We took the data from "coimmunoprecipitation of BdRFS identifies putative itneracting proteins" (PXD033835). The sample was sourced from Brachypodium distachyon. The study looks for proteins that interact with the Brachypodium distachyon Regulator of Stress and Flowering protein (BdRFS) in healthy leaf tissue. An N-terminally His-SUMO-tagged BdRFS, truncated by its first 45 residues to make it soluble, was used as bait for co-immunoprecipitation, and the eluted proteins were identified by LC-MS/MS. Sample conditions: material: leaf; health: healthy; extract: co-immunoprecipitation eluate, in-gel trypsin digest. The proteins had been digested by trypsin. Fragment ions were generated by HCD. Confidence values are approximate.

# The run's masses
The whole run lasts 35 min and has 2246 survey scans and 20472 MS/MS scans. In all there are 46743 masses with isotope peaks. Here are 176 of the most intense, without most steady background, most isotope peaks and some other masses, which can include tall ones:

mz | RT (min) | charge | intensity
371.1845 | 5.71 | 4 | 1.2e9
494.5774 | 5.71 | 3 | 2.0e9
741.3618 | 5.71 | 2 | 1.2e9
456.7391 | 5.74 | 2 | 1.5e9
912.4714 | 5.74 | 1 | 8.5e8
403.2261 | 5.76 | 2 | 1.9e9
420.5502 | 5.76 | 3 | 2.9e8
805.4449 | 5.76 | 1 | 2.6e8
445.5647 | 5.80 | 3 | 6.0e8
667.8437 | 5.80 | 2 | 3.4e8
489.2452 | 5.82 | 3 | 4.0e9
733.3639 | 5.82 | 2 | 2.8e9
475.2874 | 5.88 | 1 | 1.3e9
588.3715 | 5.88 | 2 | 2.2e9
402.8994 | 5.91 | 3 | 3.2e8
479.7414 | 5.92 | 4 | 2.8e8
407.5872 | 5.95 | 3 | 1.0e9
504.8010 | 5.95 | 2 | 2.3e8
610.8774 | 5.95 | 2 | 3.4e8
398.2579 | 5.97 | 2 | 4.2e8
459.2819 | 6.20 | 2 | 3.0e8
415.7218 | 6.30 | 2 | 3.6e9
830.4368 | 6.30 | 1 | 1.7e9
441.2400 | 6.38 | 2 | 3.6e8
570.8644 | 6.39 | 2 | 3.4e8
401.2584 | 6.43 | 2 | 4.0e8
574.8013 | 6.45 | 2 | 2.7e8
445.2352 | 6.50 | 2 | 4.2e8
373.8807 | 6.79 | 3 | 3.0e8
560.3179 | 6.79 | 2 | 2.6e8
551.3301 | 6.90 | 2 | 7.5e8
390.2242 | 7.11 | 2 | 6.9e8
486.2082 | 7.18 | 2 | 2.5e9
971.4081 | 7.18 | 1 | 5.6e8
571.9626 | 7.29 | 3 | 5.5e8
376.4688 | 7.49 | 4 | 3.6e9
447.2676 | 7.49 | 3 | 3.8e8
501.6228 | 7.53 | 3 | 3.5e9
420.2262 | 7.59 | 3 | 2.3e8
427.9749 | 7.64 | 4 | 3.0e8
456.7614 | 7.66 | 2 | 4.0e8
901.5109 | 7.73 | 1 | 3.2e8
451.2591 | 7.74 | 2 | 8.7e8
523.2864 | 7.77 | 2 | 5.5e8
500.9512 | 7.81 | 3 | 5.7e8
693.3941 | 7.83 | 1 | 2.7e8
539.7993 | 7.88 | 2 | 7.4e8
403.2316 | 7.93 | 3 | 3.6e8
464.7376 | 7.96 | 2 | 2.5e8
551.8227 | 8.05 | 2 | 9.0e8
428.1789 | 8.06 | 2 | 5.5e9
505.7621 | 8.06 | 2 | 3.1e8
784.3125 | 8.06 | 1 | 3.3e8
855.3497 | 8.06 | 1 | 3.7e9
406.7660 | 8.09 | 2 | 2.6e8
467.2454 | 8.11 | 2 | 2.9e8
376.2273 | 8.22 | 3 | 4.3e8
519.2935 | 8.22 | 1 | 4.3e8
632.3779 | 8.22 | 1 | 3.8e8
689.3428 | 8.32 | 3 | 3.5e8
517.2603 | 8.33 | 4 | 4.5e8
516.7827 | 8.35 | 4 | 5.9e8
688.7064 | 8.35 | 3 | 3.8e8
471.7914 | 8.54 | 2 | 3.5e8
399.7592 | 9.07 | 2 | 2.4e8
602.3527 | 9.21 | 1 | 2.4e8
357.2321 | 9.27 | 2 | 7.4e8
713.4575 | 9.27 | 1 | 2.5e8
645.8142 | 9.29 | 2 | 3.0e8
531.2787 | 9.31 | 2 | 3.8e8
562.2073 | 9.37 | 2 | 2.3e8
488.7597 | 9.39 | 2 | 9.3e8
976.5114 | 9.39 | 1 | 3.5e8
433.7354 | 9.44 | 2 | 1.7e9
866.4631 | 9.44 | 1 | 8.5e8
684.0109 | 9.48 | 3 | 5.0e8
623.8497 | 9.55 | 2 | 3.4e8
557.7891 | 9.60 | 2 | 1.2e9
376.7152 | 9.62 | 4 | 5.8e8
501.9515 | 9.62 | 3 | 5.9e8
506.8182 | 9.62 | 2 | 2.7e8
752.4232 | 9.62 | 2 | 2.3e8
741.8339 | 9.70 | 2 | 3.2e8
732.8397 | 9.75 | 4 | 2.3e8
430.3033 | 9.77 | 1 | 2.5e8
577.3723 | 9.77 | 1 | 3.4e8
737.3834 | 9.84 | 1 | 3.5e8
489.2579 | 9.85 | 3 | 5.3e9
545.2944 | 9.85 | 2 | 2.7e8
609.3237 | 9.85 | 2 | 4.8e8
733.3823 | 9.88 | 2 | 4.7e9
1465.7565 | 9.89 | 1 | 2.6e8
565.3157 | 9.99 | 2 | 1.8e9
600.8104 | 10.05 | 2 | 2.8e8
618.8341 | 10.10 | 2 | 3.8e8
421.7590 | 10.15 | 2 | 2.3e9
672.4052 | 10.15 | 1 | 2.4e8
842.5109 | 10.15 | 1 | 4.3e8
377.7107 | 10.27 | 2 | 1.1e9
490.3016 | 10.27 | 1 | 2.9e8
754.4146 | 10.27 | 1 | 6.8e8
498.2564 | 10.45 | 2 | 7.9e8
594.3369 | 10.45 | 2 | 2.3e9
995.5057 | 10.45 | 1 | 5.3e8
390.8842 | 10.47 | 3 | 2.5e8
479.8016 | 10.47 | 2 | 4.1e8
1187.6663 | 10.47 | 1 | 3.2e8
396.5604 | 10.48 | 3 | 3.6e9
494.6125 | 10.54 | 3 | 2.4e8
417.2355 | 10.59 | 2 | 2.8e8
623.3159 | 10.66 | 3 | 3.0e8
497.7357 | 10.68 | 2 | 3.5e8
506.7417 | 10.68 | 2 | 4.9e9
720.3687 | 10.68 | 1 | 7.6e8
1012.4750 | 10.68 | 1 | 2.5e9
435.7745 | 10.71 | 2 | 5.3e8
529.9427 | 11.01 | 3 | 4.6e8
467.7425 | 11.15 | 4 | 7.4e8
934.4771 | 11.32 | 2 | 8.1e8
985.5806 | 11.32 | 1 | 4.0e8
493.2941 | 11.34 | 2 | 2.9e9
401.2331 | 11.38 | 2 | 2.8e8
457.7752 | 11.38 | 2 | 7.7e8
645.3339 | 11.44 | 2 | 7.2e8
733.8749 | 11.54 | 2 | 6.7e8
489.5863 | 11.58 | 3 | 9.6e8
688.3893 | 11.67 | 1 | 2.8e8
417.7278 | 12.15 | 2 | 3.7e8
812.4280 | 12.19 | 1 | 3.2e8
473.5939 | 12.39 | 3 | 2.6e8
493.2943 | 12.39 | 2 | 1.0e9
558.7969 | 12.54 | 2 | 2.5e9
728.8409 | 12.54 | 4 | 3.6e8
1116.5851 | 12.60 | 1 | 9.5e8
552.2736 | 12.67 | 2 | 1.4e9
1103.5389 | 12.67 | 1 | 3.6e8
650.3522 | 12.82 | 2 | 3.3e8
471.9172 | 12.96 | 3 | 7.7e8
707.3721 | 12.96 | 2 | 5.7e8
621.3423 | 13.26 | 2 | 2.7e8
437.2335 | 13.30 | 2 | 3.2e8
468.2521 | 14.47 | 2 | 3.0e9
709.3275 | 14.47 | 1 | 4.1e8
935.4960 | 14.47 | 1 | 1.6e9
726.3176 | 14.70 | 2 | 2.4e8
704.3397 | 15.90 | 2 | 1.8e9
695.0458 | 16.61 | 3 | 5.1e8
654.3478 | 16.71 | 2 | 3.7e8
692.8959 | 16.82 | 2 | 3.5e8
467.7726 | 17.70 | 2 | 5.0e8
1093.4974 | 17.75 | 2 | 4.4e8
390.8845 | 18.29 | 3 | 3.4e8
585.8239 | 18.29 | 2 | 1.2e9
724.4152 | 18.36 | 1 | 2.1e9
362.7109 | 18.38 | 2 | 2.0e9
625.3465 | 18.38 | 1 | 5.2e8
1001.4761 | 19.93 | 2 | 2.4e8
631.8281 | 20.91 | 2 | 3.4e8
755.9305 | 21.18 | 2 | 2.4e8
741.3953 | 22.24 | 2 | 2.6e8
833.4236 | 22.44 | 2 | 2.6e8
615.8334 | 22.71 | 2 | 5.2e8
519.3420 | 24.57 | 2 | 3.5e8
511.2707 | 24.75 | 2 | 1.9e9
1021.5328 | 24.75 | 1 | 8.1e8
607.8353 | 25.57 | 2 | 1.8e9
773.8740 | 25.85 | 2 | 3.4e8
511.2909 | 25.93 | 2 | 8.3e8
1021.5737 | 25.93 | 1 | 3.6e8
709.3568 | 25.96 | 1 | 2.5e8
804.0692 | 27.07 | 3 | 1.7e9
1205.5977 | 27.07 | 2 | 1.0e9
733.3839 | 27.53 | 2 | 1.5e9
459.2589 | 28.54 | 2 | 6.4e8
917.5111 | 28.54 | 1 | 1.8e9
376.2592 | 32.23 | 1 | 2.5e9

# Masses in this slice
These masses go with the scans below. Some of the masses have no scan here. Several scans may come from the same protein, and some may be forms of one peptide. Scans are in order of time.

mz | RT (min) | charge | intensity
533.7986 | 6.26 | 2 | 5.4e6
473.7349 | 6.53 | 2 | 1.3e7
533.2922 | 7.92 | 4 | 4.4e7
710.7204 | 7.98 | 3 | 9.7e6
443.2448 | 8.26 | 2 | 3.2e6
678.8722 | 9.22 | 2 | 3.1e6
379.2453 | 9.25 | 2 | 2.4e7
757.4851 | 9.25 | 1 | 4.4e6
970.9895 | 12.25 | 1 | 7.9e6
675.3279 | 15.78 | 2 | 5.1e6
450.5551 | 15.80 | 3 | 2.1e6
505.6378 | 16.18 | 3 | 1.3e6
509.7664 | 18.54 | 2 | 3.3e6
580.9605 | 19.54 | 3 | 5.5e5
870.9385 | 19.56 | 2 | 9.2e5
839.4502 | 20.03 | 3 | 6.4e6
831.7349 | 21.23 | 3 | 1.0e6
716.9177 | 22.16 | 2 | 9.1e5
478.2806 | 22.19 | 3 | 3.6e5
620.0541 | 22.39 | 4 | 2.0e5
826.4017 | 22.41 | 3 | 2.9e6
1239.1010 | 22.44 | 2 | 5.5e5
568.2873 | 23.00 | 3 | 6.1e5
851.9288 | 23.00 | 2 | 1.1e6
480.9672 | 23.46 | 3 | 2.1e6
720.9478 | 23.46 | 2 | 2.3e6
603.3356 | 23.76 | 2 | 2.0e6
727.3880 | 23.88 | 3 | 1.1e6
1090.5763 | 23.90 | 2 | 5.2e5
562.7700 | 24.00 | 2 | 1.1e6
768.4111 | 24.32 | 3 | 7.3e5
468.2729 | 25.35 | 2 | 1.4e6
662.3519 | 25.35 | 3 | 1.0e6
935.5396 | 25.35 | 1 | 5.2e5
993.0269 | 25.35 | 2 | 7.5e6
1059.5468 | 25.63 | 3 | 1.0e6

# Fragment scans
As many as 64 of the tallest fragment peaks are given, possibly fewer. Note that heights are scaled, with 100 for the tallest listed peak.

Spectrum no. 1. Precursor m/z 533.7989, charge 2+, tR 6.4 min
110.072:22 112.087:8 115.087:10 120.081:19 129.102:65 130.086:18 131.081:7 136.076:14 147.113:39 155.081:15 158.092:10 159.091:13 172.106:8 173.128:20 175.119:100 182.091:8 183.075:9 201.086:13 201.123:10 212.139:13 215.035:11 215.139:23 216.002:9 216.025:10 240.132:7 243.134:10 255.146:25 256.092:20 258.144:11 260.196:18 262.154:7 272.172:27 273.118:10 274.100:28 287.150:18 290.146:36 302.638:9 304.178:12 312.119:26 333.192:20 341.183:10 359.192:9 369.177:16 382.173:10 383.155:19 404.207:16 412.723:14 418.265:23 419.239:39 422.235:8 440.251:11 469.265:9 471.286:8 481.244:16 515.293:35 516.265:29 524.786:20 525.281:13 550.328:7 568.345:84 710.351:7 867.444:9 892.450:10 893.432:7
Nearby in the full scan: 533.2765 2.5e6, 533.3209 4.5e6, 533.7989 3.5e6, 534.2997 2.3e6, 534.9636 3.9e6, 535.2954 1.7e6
Marked peaks: y1 (147.113) | y4 (471.286) | y5 (568.345) | y1-H2O (129.102) | y1-NH3 (130.086) | y2-NH3 (258.144) | b2-H2O (182.091) | b2-NH3 (183.075) | b3-NH3 (312.119) | b4-H2O (382.173) | b4-NH3 (383.155) | b5-H2O (481.244) | a2 (172.106) | precursor-H2O++ (524.786) | precursor-NH3++ (525.281)
Possible sequences:
  QAEAVPPVQK	90%
Source protein: Elongation factor 1-gamma 2 (LOC100832936, I1GXU5)

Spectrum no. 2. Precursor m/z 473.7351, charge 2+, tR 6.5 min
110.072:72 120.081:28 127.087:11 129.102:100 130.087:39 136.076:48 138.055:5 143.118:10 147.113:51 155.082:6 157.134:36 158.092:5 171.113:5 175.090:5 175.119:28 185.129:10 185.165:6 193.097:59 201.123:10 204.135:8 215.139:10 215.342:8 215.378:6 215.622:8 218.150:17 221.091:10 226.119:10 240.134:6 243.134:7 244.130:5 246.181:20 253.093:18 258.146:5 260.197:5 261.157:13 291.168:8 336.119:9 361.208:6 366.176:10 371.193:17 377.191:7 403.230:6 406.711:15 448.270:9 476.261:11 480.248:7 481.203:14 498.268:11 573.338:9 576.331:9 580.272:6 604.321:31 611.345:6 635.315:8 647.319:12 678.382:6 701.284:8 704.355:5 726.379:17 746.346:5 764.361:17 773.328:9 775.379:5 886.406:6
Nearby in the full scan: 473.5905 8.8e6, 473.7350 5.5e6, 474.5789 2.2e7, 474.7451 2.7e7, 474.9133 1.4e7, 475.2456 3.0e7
Marked peaks: y1 (147.113) | y2 (246.181) | y3 (361.208) | y4 (498.268) | y5 (611.345) | y6 (726.379) | b2 (221.091) | b3 (336.119) | b6 (701.284) | y1-H2O (129.102) | y1-NH3 (130.087) | a2 (193.097) | int DLH (366.176) | int DLHD (481.203) | imm(H) (110.072) | imm(Y) (136.076)
Possible sequences:
  GYDLHDVK	99%
Source protein: phosphoethanolamine N-methyltransferase (LOC100841832, I1HGU5)

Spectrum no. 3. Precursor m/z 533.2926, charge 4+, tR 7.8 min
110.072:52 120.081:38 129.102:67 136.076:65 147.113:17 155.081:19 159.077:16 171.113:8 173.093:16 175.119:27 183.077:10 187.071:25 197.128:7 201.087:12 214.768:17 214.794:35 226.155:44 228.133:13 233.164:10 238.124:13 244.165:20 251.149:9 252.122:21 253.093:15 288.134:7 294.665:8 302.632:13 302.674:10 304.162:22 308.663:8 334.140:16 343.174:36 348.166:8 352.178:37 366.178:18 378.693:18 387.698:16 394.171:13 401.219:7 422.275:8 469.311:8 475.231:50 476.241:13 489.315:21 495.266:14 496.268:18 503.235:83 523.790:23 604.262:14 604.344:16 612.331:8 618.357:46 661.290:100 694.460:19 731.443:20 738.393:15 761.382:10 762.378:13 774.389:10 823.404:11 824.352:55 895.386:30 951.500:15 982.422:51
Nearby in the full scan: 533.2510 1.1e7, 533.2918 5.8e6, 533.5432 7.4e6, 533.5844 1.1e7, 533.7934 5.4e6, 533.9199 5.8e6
Marked peaks: y1 (147.113) | y2 (244.165) | y4 (469.311) | y6 (694.460) | y11++ (612.331) | b2 (201.087) | y1-H2O (129.102) | y2-H2O (226.155) | b2-H2O (183.077) | b6-H2O (604.344) | b6-H2O++ (302.674) | a2 (173.093)
Possible sequences:
  EAPKPVVDAAEEEAPKPKPK	90%
Source protein: Elongation factor 1-gamma 2 (LOC100832936, I1GXU5)

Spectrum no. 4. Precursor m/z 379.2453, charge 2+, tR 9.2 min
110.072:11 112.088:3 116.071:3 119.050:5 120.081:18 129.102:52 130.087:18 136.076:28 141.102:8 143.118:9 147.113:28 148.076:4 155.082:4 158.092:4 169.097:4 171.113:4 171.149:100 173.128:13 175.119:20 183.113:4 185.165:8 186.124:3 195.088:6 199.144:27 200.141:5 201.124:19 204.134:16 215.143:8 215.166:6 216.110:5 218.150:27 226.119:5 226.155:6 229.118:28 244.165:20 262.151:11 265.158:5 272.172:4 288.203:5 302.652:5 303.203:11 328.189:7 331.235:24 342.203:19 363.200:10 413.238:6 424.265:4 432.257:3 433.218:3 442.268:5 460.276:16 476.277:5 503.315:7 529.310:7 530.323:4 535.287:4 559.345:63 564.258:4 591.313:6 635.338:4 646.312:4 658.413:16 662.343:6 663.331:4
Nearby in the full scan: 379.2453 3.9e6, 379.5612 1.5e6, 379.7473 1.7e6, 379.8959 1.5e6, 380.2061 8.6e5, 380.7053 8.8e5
Marked peaks: y1 (147.113) | y2 (218.150) | y3 (331.235) | y4 (460.276) | y5 (559.345) | y6 (658.413) | b2 (199.144) | y1-H2O (129.102) | y1-NH3 (130.087) | y2-H2O (200.141) | y2-NH3 (201.124) | y4-H2O (442.268) | a2 (171.149) | int VE (229.118) | int VVE (328.189) | int VEL (342.203) | int VELA (413.238)
Possible sequences:
  VVVELAK	99%
Source protein: Dienelactone hydrolase domain-containing protein (LOC100844464, I1HJN3)

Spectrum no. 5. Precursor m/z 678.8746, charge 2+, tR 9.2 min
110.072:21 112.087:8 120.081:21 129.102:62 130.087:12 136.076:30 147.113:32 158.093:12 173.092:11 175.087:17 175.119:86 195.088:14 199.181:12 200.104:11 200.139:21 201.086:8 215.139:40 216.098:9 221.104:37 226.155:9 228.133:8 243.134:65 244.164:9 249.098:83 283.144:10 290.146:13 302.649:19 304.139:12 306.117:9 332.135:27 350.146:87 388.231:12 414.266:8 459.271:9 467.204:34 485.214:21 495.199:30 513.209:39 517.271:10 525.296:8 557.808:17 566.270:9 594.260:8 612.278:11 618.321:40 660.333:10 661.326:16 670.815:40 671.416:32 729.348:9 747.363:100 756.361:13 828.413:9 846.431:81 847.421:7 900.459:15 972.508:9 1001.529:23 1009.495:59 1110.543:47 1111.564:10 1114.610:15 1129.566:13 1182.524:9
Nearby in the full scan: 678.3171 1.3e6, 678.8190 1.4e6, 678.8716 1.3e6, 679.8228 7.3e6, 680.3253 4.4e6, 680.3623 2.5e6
Marked peaks: y1 (147.113) | y9 (1001.529) | y10 (1114.610) | y10++ (557.808) | b2 (243.134) | b10 (1111.564) | y1-H2O (129.102) | y1-NH3 (130.087) | a2 (215.139)
Possible sequences:
  IEITNDPKEAVK	90%
Source protein: ornithine carbamoyltransferase (LOC100846818, I1ID02)

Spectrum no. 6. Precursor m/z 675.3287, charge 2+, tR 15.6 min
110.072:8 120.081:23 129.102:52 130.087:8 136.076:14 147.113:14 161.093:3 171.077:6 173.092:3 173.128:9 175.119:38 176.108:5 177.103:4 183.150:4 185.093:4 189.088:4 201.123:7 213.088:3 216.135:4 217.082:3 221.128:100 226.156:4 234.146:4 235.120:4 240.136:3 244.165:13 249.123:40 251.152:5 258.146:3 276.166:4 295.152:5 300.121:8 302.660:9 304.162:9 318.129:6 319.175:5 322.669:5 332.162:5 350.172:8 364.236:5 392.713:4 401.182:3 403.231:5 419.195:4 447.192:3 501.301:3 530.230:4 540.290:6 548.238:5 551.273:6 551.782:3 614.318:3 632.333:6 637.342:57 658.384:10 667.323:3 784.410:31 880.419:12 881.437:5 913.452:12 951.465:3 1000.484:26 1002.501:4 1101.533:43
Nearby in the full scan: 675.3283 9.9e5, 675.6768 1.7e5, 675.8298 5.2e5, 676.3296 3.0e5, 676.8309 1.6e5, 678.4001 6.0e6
Marked peaks: y1 (175.119) | y2 (304.162) | y3 (403.231) | y4 (540.290) | y5 (637.342) | y5++ (319.175) | y6 (784.410) | y6++ (392.713) | y7 (913.452) | y8 (1000.484) | y9 (1101.533) | y9++ (551.273) | b2 (249.123) | b3 (350.172) | b3-H2O (332.162) | b4-H2O (419.195) | b5-H2O (548.238) | a2 (221.128) | int TS-CO (161.093) | int TS-H2O (171.077) | int TS (189.088) | int SE (217.082) | int PH (235.120) | int TSE-H2O (300.121) | int TSE (318.129) | imm(H) (110.072) | imm(F) (120.081)
Possible sequences:
  TFTSEFPHVER	99%
Source protein: Elongation factor 1-gamma 2 (LOC100832936, I1GXU5)

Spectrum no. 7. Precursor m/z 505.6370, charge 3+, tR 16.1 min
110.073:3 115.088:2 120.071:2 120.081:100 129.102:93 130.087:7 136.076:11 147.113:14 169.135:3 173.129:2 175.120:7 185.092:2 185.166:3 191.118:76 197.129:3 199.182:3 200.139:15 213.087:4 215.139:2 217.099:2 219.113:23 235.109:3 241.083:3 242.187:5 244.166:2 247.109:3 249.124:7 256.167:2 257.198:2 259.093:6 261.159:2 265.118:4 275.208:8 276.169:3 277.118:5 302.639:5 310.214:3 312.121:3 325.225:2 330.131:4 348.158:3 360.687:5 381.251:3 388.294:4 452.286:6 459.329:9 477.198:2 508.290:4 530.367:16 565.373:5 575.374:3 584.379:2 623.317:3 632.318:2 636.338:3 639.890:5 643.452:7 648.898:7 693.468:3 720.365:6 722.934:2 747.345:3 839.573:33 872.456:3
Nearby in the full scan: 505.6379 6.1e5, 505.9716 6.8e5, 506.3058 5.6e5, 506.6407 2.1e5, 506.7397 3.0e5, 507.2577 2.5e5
Marked peaks: y1 (147.113) | y2 (275.208) | y3 (388.294) | y4 (459.329) | y5 (530.367) | y6 (643.452) | y8 (839.573) | y11++ (584.379) | y12++ (648.898) | b2 (219.113) | b3 (348.158) | b4 (477.198) | b8 (872.456) | y1-H2O (129.102) | y1-NH3 (130.087) | y2-H2O (257.198) | y11-H2O++ (575.374) | y12-H2O++ (639.890) | a2 (191.118) | int PV-CO (169.135) | int PV (197.129) | int AK (200.139) | int EE-H2O (241.083) | int LK (242.187) | int FE-CO (249.124) | int IAA (256.167) | int EE (259.093) | int FE (277.118) | int PVI (310.214) | int EEA-H2O (312.121) | int KPV (325.225) | int EEA (330.131) | int PVIA (381.251) | int PVIAA (452.286) | int PVIAAL (565.373) | imm(F) (120.081)
Possible sequences:
  AFEEAKPVIAALKK	99%
Source protein: Dienelactone hydrolase domain-containing protein (LOC100844464, I1HJN3)

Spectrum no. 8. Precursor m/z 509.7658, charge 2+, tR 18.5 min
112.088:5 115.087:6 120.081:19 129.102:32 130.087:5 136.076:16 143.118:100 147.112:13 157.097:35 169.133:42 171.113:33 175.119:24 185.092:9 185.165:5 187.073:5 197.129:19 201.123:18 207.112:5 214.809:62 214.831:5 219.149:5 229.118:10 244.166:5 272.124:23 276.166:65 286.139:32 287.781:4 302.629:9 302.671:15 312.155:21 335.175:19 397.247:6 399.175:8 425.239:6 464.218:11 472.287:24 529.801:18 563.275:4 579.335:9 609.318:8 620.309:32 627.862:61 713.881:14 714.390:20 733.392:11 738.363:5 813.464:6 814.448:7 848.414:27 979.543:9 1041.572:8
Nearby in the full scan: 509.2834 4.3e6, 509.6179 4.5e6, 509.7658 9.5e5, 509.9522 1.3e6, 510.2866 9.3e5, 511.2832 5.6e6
Marked peaks: y1 (147.112) | y3 (335.175) | y4 (464.218) | y6 (620.309) | y7 (733.392) | y8 (848.414) | b2 (171.113) | b3 (286.139) | y1-H2O (129.102) | y1-NH3 (130.087) | a2 (143.118)
Possible sequences:
  GLDLGVEGMK	99%
Source protein: peptidylprolyl isomerase (BRADI_1g54970v3, A0A0Q3NSR7)

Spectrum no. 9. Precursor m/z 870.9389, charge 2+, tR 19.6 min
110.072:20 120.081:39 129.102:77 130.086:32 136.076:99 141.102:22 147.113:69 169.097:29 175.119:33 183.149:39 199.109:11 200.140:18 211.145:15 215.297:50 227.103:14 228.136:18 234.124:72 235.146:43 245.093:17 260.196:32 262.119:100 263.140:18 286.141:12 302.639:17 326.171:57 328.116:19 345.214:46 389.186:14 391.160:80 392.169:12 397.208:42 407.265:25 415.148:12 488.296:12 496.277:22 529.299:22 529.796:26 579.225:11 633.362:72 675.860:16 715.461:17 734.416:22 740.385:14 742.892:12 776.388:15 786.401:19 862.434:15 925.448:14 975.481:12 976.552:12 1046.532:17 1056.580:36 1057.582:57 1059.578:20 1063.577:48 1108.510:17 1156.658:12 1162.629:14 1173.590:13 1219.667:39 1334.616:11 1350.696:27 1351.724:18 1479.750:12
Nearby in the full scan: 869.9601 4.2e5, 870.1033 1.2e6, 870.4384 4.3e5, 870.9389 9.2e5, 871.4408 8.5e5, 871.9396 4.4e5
Marked peaks: y1 (147.113) | y2 (260.196) | y3 (407.265) | y5 (633.362) | y6 (734.416) | y8 (976.552) | y9 (1063.577) | y10 (1162.629) | y11 (1219.667) | y12 (1350.696) | y12++ (675.860) | y13 (1479.750) | y13++ (740.385) | b2 (262.119) | b3 (391.160) | b5 (579.225) | b10 (1108.510) | b12 (1334.616) | y1-H2O (129.102) | y1-NH3 (130.086) | b2-NH3 (245.093) | a2 (234.124) | precursor-NH3++ (862.434) | int TP (199.109) | int PE (227.103) | imm(F) (120.081)
Possible sequences:
  NFEMGVSNKTPEFIK	99%
Source protein: Elongation factor 1-gamma 2 (LOC100832936, I1GXU5)

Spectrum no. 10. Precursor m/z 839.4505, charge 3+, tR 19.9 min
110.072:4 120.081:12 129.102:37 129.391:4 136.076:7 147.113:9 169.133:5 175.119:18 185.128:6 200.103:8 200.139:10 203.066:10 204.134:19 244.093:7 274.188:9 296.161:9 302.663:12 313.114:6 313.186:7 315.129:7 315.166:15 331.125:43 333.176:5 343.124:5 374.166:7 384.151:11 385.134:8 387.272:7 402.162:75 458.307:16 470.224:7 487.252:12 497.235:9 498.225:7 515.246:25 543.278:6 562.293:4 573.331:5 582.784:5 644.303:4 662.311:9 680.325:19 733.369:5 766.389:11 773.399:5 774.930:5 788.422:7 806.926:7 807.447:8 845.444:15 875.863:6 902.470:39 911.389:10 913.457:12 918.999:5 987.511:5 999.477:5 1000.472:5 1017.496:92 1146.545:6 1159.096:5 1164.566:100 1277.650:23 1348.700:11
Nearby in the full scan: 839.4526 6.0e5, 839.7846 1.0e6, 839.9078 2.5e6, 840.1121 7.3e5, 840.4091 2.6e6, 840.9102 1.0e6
Marked peaks: y1 (147.113) | y2 (204.134) | y3 (333.176) | y6 (680.325) | y20++ (1159.096) | b2 (200.139) | b3 (315.166) | b5 (543.278) | b16++ (918.999) | y1-H2O (129.102) | y6-H2O (662.311) | imm(Y) (136.076)
Possible sequences:
  AKDLDKEERPEVLSILPSYEGK	90%
Source protein: phosphoethanolamine N-methyltransferase (LOC100841832, I1HGU5)

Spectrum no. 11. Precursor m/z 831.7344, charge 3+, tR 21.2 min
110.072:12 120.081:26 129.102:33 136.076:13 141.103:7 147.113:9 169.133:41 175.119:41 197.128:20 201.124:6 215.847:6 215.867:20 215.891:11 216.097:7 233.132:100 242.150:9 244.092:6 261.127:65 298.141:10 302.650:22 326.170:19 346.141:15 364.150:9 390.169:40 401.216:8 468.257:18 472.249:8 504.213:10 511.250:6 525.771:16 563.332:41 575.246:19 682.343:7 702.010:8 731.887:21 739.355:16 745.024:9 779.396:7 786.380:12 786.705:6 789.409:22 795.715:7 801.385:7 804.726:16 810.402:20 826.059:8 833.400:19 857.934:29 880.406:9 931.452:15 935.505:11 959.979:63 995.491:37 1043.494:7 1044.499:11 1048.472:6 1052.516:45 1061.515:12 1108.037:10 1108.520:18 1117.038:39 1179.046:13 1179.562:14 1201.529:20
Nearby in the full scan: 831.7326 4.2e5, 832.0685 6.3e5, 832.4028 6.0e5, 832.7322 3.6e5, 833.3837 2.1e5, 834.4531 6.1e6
Marked peaks: y1 (175.119) | y4 (563.332) | y6 (779.396) | y7 (935.505) | y7++ (468.257) | y8++ (525.771) | y9 (1179.562) | y11++ (682.343) | y12++ (731.887) | y13++ (789.409) | y14++ (857.934) | y15++ (931.452) | y16++ (959.979) | y17++ (995.491) | y18++ (1052.516) | y18+++ (702.010) | y19++ (1117.038) | y19+++ (745.024) | b2 (261.127) | b3 (390.169) | b4 (504.213) | b5 (575.246) | y19-H2O++ (1108.037) | y19-NH3++ (1108.520) | b2-CH4SO (197.128) | b3-CH4SO (326.170) | b5-CH4SO (511.250) | a2 (233.132) | precursor-CH4SO+++ (810.402) | precursor-NH3+++ (826.059) | int EN-CO (216.097) | int EN (244.092) | imm(H) (110.072) | imm(F) (120.081)
Possible sequences:
  M[Oxidation]LENAGFHDVIAEDRTDQFLR	99%
Source protein: phosphoethanolamine N-methyltransferase (LOC100841832, I1HGU5)

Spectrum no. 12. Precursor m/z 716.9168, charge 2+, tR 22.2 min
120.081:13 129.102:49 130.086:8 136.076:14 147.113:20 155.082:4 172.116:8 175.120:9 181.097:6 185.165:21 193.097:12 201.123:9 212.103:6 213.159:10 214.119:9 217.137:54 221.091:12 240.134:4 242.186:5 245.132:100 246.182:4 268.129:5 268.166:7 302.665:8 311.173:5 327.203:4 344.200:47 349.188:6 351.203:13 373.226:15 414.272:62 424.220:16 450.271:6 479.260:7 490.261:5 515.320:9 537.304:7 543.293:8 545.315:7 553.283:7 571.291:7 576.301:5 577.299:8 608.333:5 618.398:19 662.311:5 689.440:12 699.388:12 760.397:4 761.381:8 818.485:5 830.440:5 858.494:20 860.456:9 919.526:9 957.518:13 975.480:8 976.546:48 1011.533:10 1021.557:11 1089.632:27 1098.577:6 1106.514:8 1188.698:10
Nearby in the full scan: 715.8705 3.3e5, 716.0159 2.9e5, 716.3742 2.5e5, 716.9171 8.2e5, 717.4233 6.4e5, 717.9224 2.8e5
Marked peaks: y1 (147.113) | y2 (246.182) | y5 (618.398) | y6 (689.440) | y7 (818.485) | y8 (919.526) | y9 (976.546) | y10 (1089.632) | y10++ (545.315) | y11 (1188.698) | b2 (245.132) | b3 (344.200) | y1-H2O (129.102) | y1-NH3 (130.086) | a2 (217.137) | int LV-CO (185.165) | int LV (213.159) | int PFK (373.226) | imm(F) (120.081)
Possible sequences:
  MLVIGTEAPFKVK	99%
Source protein: Elongation factor 1-gamma 2 (LOC100832936, I1GXU5)

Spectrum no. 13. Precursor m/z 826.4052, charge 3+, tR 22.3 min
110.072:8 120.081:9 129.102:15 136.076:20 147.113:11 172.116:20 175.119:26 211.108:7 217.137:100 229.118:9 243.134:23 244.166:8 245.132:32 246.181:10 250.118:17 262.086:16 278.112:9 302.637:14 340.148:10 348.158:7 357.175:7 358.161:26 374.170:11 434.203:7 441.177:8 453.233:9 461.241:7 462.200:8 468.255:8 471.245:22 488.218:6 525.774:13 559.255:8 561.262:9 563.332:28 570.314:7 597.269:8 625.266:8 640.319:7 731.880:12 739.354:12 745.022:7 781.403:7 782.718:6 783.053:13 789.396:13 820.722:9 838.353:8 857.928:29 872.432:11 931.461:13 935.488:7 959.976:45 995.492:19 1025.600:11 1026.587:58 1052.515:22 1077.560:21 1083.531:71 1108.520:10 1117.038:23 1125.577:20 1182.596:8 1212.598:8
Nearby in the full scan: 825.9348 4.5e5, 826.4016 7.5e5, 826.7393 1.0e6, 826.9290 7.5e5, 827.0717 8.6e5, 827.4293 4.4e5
Relative to scan 11, this peptide measures about 15.99 Da lighter. Shared peaks include that scan's y13++, y14++, y15++, y16++, y17++, y18++, y19++ and y19+++. Moved by the same mass: that scan's b2 to 245.132, b4 to 488.218, b5 to 559.255.
Marked peaks: y1 (175.119) | y4 (563.332) | y7++ (468.255) | y8++ (525.774) | y12++ (731.880) | y13++ (789.396) | y14++ (857.928) | y15++ (931.461) | y16++ (959.976) | y17++ (995.492) | y18++ (1052.515) | y19++ (1117.038) | y19+++ (745.022) | y20+++ (782.718) | b2 (245.132) | b3 (374.170) | b4 (488.218) | b5 (559.255) | y19-NH3++ (1108.520) | a2 (217.137) | precursor-NH3+++ (820.722) | int LE (243.134) | int LEN (357.175) | imm(H) (110.072) | imm(F) (120.081) | y20+++ isotope (783.053)
Possible sequences:
  MLENAGFHDVIAEDRTDQFLR	99%
Source protein: phosphoethanolamine N-methyltransferase (LOC100841832, I1HGU5)

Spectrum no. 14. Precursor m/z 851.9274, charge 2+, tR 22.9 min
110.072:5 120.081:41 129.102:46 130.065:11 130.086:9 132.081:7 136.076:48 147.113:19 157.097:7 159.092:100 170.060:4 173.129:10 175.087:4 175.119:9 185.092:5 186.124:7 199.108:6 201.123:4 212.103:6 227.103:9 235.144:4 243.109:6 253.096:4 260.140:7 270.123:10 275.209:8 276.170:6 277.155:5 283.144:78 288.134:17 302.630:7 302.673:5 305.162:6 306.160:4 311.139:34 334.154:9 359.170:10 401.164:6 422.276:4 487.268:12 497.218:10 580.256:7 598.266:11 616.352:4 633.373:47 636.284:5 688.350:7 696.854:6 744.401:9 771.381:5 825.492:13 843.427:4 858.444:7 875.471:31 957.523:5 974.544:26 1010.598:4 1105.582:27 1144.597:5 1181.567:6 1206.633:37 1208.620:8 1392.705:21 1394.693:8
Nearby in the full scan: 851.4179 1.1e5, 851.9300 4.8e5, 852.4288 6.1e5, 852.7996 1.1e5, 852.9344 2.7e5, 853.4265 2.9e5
Marked peaks: y1 (147.113) | y2 (275.209) | y3 (422.276) | y5 (633.373) | y7 (875.471) | y8 (974.544) | y9 (1105.582) | y10 (1206.633) | y11 (1392.705) | y11++ (696.854) | b2 (311.139) | b3 (497.218) | b4 (598.266) | y1-H2O (129.102) | y1-NH3 (130.086) | y5-NH3 (616.352) | y6-NH3 (744.401) | y7-NH3 (858.444) | y8-NH3 (957.523) | y11-NH3++ (688.350) | b4-H2O (580.256) | a2 (283.144) | int PN (212.103) | int NQ (243.109) | int WT-CO (260.140) | int WT-H2O (270.123) | int FK (276.170) | int WT (288.134) | int FW-CO (306.160) | int FW (334.154) | int PNF (359.170) | int PNFK (487.268) | imm(F) (120.081) | imm(Y) (136.076) | imm(W) (159.092)
Possible sequences:
  YFWTMVNQPNFKK	99%
Source protein: Elongation factor 1-gamma 2 (LOC100832936, I1GXU5)

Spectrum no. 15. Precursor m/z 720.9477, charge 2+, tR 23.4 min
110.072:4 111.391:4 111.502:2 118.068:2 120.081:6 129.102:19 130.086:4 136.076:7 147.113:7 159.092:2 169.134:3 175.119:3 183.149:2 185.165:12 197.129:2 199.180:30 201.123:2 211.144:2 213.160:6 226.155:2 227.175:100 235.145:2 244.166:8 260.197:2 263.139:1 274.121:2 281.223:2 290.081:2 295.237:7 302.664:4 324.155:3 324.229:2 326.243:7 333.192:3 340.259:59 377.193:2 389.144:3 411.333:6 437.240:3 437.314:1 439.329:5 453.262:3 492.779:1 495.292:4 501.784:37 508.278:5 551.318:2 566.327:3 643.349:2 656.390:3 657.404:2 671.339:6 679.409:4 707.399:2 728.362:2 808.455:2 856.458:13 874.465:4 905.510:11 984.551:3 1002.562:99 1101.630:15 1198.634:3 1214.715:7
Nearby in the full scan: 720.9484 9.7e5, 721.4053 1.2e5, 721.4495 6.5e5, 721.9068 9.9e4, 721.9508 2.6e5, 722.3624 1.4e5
Marked peaks: y1 (147.113) | y4 (495.292) | y5 (566.327) | y6 (679.409) | y7 (808.455) | y8 (905.510) | y8++ (453.262) | y9 (1002.562) | y9++ (501.784) | y10 (1101.630) | y10++ (551.318) | y11 (1214.715) | b2 (227.175) | b3 (340.259) | b4 (439.329) | y1-H2O (129.102) | y1-NH3 (130.086) | y9-H2O (984.551) | y9-H2O++ (492.779) | a2 (199.180) | a4 (411.333) | int VP-CO (169.134) | int IV-CO (185.165) | int VP (197.129) | int IV (213.160) | int PPE (324.155) | int LIV (326.243) | int PPEL (437.240) | int PPELA (508.278) | int PPELAY (671.339) | imm(Y) (136.076)
Possible sequences:
  LLIVPPELAYGKK	99%
Source protein: peptidylprolyl isomerase (BRADI_1g54970v3, A0A0Q3NSR7)

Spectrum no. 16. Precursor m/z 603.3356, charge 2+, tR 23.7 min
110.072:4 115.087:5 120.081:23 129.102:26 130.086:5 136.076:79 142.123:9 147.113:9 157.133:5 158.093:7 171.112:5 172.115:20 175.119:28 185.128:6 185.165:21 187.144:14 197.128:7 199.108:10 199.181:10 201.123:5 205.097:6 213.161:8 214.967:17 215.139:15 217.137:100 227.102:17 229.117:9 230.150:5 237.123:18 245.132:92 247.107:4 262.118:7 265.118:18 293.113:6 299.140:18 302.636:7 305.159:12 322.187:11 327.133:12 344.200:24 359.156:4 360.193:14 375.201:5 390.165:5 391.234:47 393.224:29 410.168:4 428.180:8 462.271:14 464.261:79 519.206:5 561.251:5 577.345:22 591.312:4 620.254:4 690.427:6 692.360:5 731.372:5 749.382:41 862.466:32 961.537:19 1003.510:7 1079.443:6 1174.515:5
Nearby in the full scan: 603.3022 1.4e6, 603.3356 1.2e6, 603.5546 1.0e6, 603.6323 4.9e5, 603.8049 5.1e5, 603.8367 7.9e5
Relative to scan 12, the neutral mass is about 227.16 Da lighter. Recurring here: scan 12's b2, b3 and y1. Shifted by that mass: scan 12's y5 to 391.234 (y3 here), y6 to 462.271 (y4 here), y7 to 591.312 (y5 here), y8 to 692.360 (y6 here), y9 to 749.382 (y7 here).
Marked peaks: y1 (147.113) | y3 (391.234) | y4 (462.271) | y5 (591.312) | y6 (692.360) | y7 (749.382) | y8 (862.466) | y9 (961.537) | b2 (245.132) | b3 (344.200) | y1-H2O (129.102) | y1-NH3 (130.086) | y7-H2O (731.372) | a2 (217.137) | int GTEA (359.156) | imm(F) (120.081)
Possible sequences:
  MLVIGTEAPFK	99%
Source protein: Elongation factor 1-gamma 2 (LOC100832936, I1GXU5)

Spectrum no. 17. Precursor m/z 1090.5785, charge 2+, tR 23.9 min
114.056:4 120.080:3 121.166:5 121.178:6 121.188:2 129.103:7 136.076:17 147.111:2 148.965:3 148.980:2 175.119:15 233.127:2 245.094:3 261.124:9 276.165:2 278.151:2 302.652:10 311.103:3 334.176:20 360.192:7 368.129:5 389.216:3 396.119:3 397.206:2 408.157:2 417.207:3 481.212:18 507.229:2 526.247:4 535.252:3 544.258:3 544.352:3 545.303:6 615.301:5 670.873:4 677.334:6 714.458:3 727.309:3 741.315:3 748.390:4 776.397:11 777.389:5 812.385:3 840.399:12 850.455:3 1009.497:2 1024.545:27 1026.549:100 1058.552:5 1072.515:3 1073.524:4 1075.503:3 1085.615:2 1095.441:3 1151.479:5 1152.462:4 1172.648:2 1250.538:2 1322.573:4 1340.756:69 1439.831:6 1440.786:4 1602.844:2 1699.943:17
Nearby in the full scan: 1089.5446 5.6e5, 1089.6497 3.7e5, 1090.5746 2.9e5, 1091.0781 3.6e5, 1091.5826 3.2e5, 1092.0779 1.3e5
Marked peaks: y1 (175.119) | y5 (544.352) | y7 (714.458) | y10 (1085.615) | y11 (1172.648) | y13 (1340.756) | y13++ (670.873) | y14 (1439.831) | y16 (1699.943) | b3 (334.176) | b4 (481.212) | b6 (741.315) | b7 (840.399) | b6-CH4SO (677.334) | b7-CH4SO (776.397) | int PYV (360.192) | int GYM[Oxidation] (368.129) | int YM[Oxidation]P (408.157) | int M[Oxidation]PYV (507.229) | imm(Y) (136.076)
Possible sequences:
  LGYM[Oxidation]PYVPASEEIGIAGLKR	90%
Source protein: Elongation factor 1-gamma 2 (LOC100832936, I1GXU5)

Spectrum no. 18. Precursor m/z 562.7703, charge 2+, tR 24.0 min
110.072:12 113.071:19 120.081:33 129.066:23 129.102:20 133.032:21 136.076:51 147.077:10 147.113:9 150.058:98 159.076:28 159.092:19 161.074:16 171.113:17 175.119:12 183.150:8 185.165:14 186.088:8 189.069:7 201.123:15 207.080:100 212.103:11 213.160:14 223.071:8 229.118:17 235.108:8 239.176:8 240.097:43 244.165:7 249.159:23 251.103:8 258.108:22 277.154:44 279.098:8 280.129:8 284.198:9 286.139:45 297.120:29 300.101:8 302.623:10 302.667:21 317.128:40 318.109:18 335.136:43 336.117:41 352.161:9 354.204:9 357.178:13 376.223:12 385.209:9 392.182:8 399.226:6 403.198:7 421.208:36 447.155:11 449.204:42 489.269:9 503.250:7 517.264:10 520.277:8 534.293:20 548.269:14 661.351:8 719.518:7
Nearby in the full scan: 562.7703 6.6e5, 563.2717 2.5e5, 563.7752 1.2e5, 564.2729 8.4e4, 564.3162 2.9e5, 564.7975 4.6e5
Marked peaks: y1 (150.058) | y2 (207.080) | y3 (335.136) | b2 (171.113) | b3 (286.139) | b4 (449.204) | b6 (661.351) | y2-H2O (189.069) | y3-H2O (317.128) | y3-NH3 (318.109) | y4-NH3 (447.155) | a4 (421.208) | int GDY (336.117) | int VEQ (357.178) | int YLV (376.223) | int DYL (392.182) | imm(Y) (136.076)
Possible sequences:
  LGDYLVEQGM	98%
Source protein: Profilin (LOC100839680, I1H111)

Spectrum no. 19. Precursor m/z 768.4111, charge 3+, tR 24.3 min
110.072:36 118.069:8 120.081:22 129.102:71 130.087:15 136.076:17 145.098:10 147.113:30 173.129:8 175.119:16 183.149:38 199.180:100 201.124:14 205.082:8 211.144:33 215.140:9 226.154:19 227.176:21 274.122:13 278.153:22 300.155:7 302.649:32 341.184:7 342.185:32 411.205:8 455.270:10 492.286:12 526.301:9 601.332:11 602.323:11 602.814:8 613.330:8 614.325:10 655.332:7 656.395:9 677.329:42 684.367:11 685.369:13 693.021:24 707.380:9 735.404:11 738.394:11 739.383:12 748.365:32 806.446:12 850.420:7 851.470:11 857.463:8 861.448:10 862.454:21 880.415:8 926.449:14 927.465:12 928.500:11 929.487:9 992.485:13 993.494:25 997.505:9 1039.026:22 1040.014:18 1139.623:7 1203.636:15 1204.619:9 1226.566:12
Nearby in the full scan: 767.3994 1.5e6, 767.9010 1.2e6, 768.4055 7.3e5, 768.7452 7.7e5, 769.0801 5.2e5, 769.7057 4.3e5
Marked peaks: y1 (147.113) | y2 (278.153) | y4 (492.286) | y6 (735.404) | y8 (997.505) | y10 (1226.566) | y15++ (926.449) | y17++ (1039.026) | y17+++ (693.021) | b2 (227.176) | y1-H2O (129.102) | y1-NH3 (130.087) | a2 (199.180) | int PKD (341.184) | int PKDFL (601.332) | int PKDFLH (738.394) | imm(H) (110.072) | imm(F) (120.081)
Possible sequences:
  LIPKDFLHINDFDKDTIMK	99%
Source protein: ornithine carbamoyltransferase (LOC100846818, I1ID02)

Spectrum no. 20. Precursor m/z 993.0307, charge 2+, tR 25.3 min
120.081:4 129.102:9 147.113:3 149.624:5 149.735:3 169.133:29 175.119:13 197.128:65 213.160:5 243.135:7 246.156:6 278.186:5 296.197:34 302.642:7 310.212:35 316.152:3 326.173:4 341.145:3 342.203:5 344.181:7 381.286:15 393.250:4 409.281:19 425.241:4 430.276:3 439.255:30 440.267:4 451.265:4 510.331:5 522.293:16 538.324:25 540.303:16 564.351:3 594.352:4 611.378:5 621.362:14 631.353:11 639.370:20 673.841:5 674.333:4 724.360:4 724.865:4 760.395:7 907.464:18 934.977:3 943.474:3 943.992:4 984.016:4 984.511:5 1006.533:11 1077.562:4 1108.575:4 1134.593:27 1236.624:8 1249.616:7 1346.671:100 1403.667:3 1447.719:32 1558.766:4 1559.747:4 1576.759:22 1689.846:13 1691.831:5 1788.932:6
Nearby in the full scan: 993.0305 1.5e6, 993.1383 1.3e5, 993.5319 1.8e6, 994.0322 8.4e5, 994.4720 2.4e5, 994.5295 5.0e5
Marked peaks: y1 (175.119) | y2 (246.156) | y4 (430.276) | y6 (631.353) | y7 (760.395) | y8 (907.464) | y9 (1006.533) | y10 (1077.562) | y11 (1134.593) | y12 (1249.616) | y13 (1346.671) | y13++ (673.841) | y14 (1447.719) | y14++ (724.360) | y15 (1576.759) | y16 (1689.846) | b2 (197.128) | b3 (296.197) | b4 (409.281) | b5 (538.324) | b6 (639.370) | y15-NH3 (1559.747) | y18-NH3++ (934.977) | b3-H2O (278.186) | b6-H2O (621.362) | a2 (169.133) | a4 (381.286) | a5 (510.331) | a6 (611.378) | precursor-H2O++ (984.016) | precursor-NH3++ (984.511) | int VL (213.160) | int LE (243.135) | int PVL (310.212) | int LET-H2O (326.173) | int PDGA (341.145) | int VLE (342.203) | int LET (344.181) | int PVLE (439.255) | int PVLET (540.303) | imm(F) (120.081) | y14++ isotope (724.865)
Possible sequences:
  VPVLETPDGAVFESNAIAR	90%
Source protein: Elongation factor 1-gamma 2 (LOC100832936, I1GXU5)

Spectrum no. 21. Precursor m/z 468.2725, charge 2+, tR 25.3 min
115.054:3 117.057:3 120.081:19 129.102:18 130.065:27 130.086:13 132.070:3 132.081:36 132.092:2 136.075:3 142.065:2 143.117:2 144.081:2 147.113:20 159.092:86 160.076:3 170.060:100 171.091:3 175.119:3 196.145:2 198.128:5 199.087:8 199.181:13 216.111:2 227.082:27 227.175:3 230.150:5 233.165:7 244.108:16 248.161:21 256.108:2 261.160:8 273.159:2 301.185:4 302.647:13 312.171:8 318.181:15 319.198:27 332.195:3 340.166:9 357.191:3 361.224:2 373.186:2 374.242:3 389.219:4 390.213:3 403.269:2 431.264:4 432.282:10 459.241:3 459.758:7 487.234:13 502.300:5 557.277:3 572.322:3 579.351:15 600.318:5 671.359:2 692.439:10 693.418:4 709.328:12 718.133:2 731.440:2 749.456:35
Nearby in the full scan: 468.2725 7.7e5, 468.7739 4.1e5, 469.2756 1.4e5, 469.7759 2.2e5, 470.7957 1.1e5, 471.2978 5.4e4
Marked peaks: y1 (147.113) | y2 (248.161) | y3 (319.198) | y4 (432.282) | y5 (579.351) | y6 (692.439) | y7 (749.456) | b2 (244.108) | b3 (357.191) | y1-H2O (129.102) | y1-NH3 (130.086) | y2-H2O (230.150) | y3-H2O (301.185) | y7-H2O (731.440) | a2 (216.111) | precursor-NH3++ (459.758) | int LF-CO (233.165) | int LF (261.160) | int GLF (318.181) | int FIA (332.195) | int LFI (374.242) | int GLFI (431.264) | imm(F) (120.081) | imm(W) (159.092)
Possible sequences:
  WGLFIATK	99%
Source protein: phosphoethanolamine N-methyltransferase (LOC100841832, I1HGU5)

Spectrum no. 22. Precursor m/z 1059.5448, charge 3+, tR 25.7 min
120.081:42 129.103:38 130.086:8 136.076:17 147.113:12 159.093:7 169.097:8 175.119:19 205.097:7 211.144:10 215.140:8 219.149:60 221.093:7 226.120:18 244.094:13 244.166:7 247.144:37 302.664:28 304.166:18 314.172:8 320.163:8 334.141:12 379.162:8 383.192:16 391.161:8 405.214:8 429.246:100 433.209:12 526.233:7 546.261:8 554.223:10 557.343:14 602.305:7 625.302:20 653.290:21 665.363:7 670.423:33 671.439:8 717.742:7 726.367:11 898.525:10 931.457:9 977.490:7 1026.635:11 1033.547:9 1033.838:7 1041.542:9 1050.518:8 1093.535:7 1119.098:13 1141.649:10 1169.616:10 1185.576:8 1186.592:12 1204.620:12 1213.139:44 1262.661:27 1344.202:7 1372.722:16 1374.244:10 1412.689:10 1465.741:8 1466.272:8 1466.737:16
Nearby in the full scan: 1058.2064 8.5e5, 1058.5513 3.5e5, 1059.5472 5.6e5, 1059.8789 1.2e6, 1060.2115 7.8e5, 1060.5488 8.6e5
Marked peaks: y1 (147.113) | y4 (429.246) | y5 (557.343) | y6 (670.423) | y8 (898.525) | y9 (1026.635) | y10 (1141.649) | y20++ (1119.098) | y21++ (1169.616) | y22++ (1213.139) | y23++ (1262.661) | y24++ (1344.202) | y25++ (1372.722) | y27++ (1465.741) | b2 (247.144) | b3 (304.166) | b4 (433.209) | b6 (653.290) | y1-H2O (129.103) | y1-NH3 (130.086) | y22-NH3++ (1204.620) | a2 (219.149) | a4 (405.214) | a6 (625.302) | int FG (205.097) | int GY (221.093) | int GEG (244.094) | int GYV (320.163) | int FGE (334.141) | int FGEG (391.161) | imm(F) (120.081) | imm(Y) (136.076)
Possible sequences:
  VFGEGYVSTGGFETTKEFVDKLDLKPGQK	99%
Source protein: phosphoethanolamine N-methyltransferase (LOC100841832, I1HGU5)

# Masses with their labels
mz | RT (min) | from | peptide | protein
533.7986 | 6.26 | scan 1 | QAEAVPPVQK | Elongation factor 1-gamma 2 (I1GXU5)
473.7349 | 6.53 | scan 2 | GYDLHDVK | phosphoethanolamine N-methyltransferase (I1HGU5)
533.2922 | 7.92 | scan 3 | EAPKPVVDAAEEEAPKPKPK | Elongation factor 1-gamma 2 (I1GXU5)
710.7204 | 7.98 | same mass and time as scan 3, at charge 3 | EAPKPVVDAAEEEAPKPKPK | Elongation factor 1-gamma 2 (I1GXU5)
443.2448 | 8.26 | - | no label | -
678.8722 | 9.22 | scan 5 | IEITNDPKEAVK | ornithine carbamoyltransferase (I1ID02)
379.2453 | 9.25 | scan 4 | VVVELAK | Dienelactone hydrolase domain-containing protein (I1HJN3)
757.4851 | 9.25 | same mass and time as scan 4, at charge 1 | VVVELAK | Dienelactone hydrolase domain-containing protein (I1HJN3)
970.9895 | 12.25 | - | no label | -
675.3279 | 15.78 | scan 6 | TFTSEFPHVER | Elongation factor 1-gamma 2 (I1GXU5)
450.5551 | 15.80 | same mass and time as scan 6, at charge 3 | TFTSEFPHVER | Elongation factor 1-gamma 2 (I1GXU5)
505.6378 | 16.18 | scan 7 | AFEEAKPVIAALKK | Dienelactone hydrolase domain-containing protein (I1HJN3)
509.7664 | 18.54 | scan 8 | GLDLGVEGMK | peptidylprolyl isomerase (A0A0Q3NSR7)
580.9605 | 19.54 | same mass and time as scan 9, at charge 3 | NFEMGVSNKTPEFIK | Elongation factor 1-gamma 2 (I1GXU5)
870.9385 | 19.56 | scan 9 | NFEMGVSNKTPEFIK | Elongation factor 1-gamma 2 (I1GXU5)
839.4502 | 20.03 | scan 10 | AKDLDKEERPEVLSILPSYEGK | phosphoethanolamine N-methyltransferase (I1HGU5)
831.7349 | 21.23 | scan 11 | M[Oxidation]LENAGFHDVIAEDRTDQFLR | phosphoethanolamine N-methyltransferase (I1HGU5)
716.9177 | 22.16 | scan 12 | MLVIGTEAPFKVK | Elongation factor 1-gamma 2 (I1GXU5)
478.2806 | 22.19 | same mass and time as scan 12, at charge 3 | MLVIGTEAPFKVK | Elongation factor 1-gamma 2 (I1GXU5)
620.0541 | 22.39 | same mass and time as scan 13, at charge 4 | MLENAGFHDVIAEDRTDQFLR | phosphoethanolamine N-methyltransferase (I1HGU5)
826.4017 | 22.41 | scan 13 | MLENAGFHDVIAEDRTDQFLR | phosphoethanolamine N-methyltransferase (I1HGU5)
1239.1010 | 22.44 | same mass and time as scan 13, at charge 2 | MLENAGFHDVIAEDRTDQFLR | phosphoethanolamine N-methyltransferase (I1HGU5)
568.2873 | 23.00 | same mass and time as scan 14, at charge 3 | YFWTMVNQPNFKK | Elongation factor 1-gamma 2 (I1GXU5)
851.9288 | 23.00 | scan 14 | YFWTMVNQPNFKK | Elongation factor 1-gamma 2 (I1GXU5)
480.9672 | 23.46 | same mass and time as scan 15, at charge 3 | LLIVPPELAYGKK | peptidylprolyl isomerase (A0A0Q3NSR7)
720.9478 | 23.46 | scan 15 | LLIVPPELAYGKK | peptidylprolyl isomerase (A0A0Q3NSR7)
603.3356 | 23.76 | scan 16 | MLVIGTEAPFK | Elongation factor 1-gamma 2 (I1GXU5)
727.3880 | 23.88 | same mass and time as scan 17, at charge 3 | LGYM[Oxidation]PYVPASEEIGIAGLKR | Elongation factor 1-gamma 2 (I1GXU5)
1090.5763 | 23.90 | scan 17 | LGYM[Oxidation]PYVPASEEIGIAGLKR | Elongation factor 1-gamma 2 (I1GXU5)
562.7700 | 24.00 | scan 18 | LGDYLVEQGM | Profilin (I1H111)
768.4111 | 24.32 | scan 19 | LIPKDFLHINDFDKDTIMK | ornithine carbamoyltransferase (I1ID02)
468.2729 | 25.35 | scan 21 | WGLFIATK | phosphoethanolamine N-methyltransferase (I1HGU5)
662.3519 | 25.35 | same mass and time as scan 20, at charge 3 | VPVLETPDGAVFESNAIAR | Elongation factor 1-gamma 2 (I1GXU5)
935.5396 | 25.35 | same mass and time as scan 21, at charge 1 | WGLFIATK | phosphoethanolamine N-methyltransferase (I1HGU5)
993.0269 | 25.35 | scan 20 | VPVLETPDGAVFESNAIAR | Elongation factor 1-gamma 2 (I1GXU5)
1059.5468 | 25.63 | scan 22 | VFGEGYVSTGGFETTKEFVDKLDLKPGQK | phosphoethanolamine N-methyltransferase (I1HGU5)

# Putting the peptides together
- Scans 1, 3, 6, 9, 12, 14, 16, 17 and 20: 9 peptides of Elongation factor 1-gamma 2 (LOC100832936, I1GXU5). These scans cover residues 33-47, 54-72, 117-136, 178-201, 208-217, 235-254 and 339-351 of its 413 residues.
- Scans 2, 10, 11, 13, 21 and 22: 5 peptides of phosphoethanolamine N-methyltransferase (LOC100841832, I1HGU5). These scans cover residues 44-65, 268-296, 416-423, 428-448 and 494-501 of its 501 residues.
- Scans 4 and 7: 2 peptides of Dienelactone hydrolase domain-containing protein (LOC100844464, I1HJN3). These scans cover residues 103-116 and 133-139 of its 240 residues.
- Scans 5 and 19: 2 peptides of ornithine carbamoyltransferase (LOC100846818, I1ID02). These scans cover residues 67-85 and 270-281 of its 371 residues.
- Scans 8 and 15: 2 peptides of peptidylprolyl isomerase (BRADI_1g54970v3, A0A0Q3NSR7). These scans cover residues 157-166 and 172-184 of its 210 residues.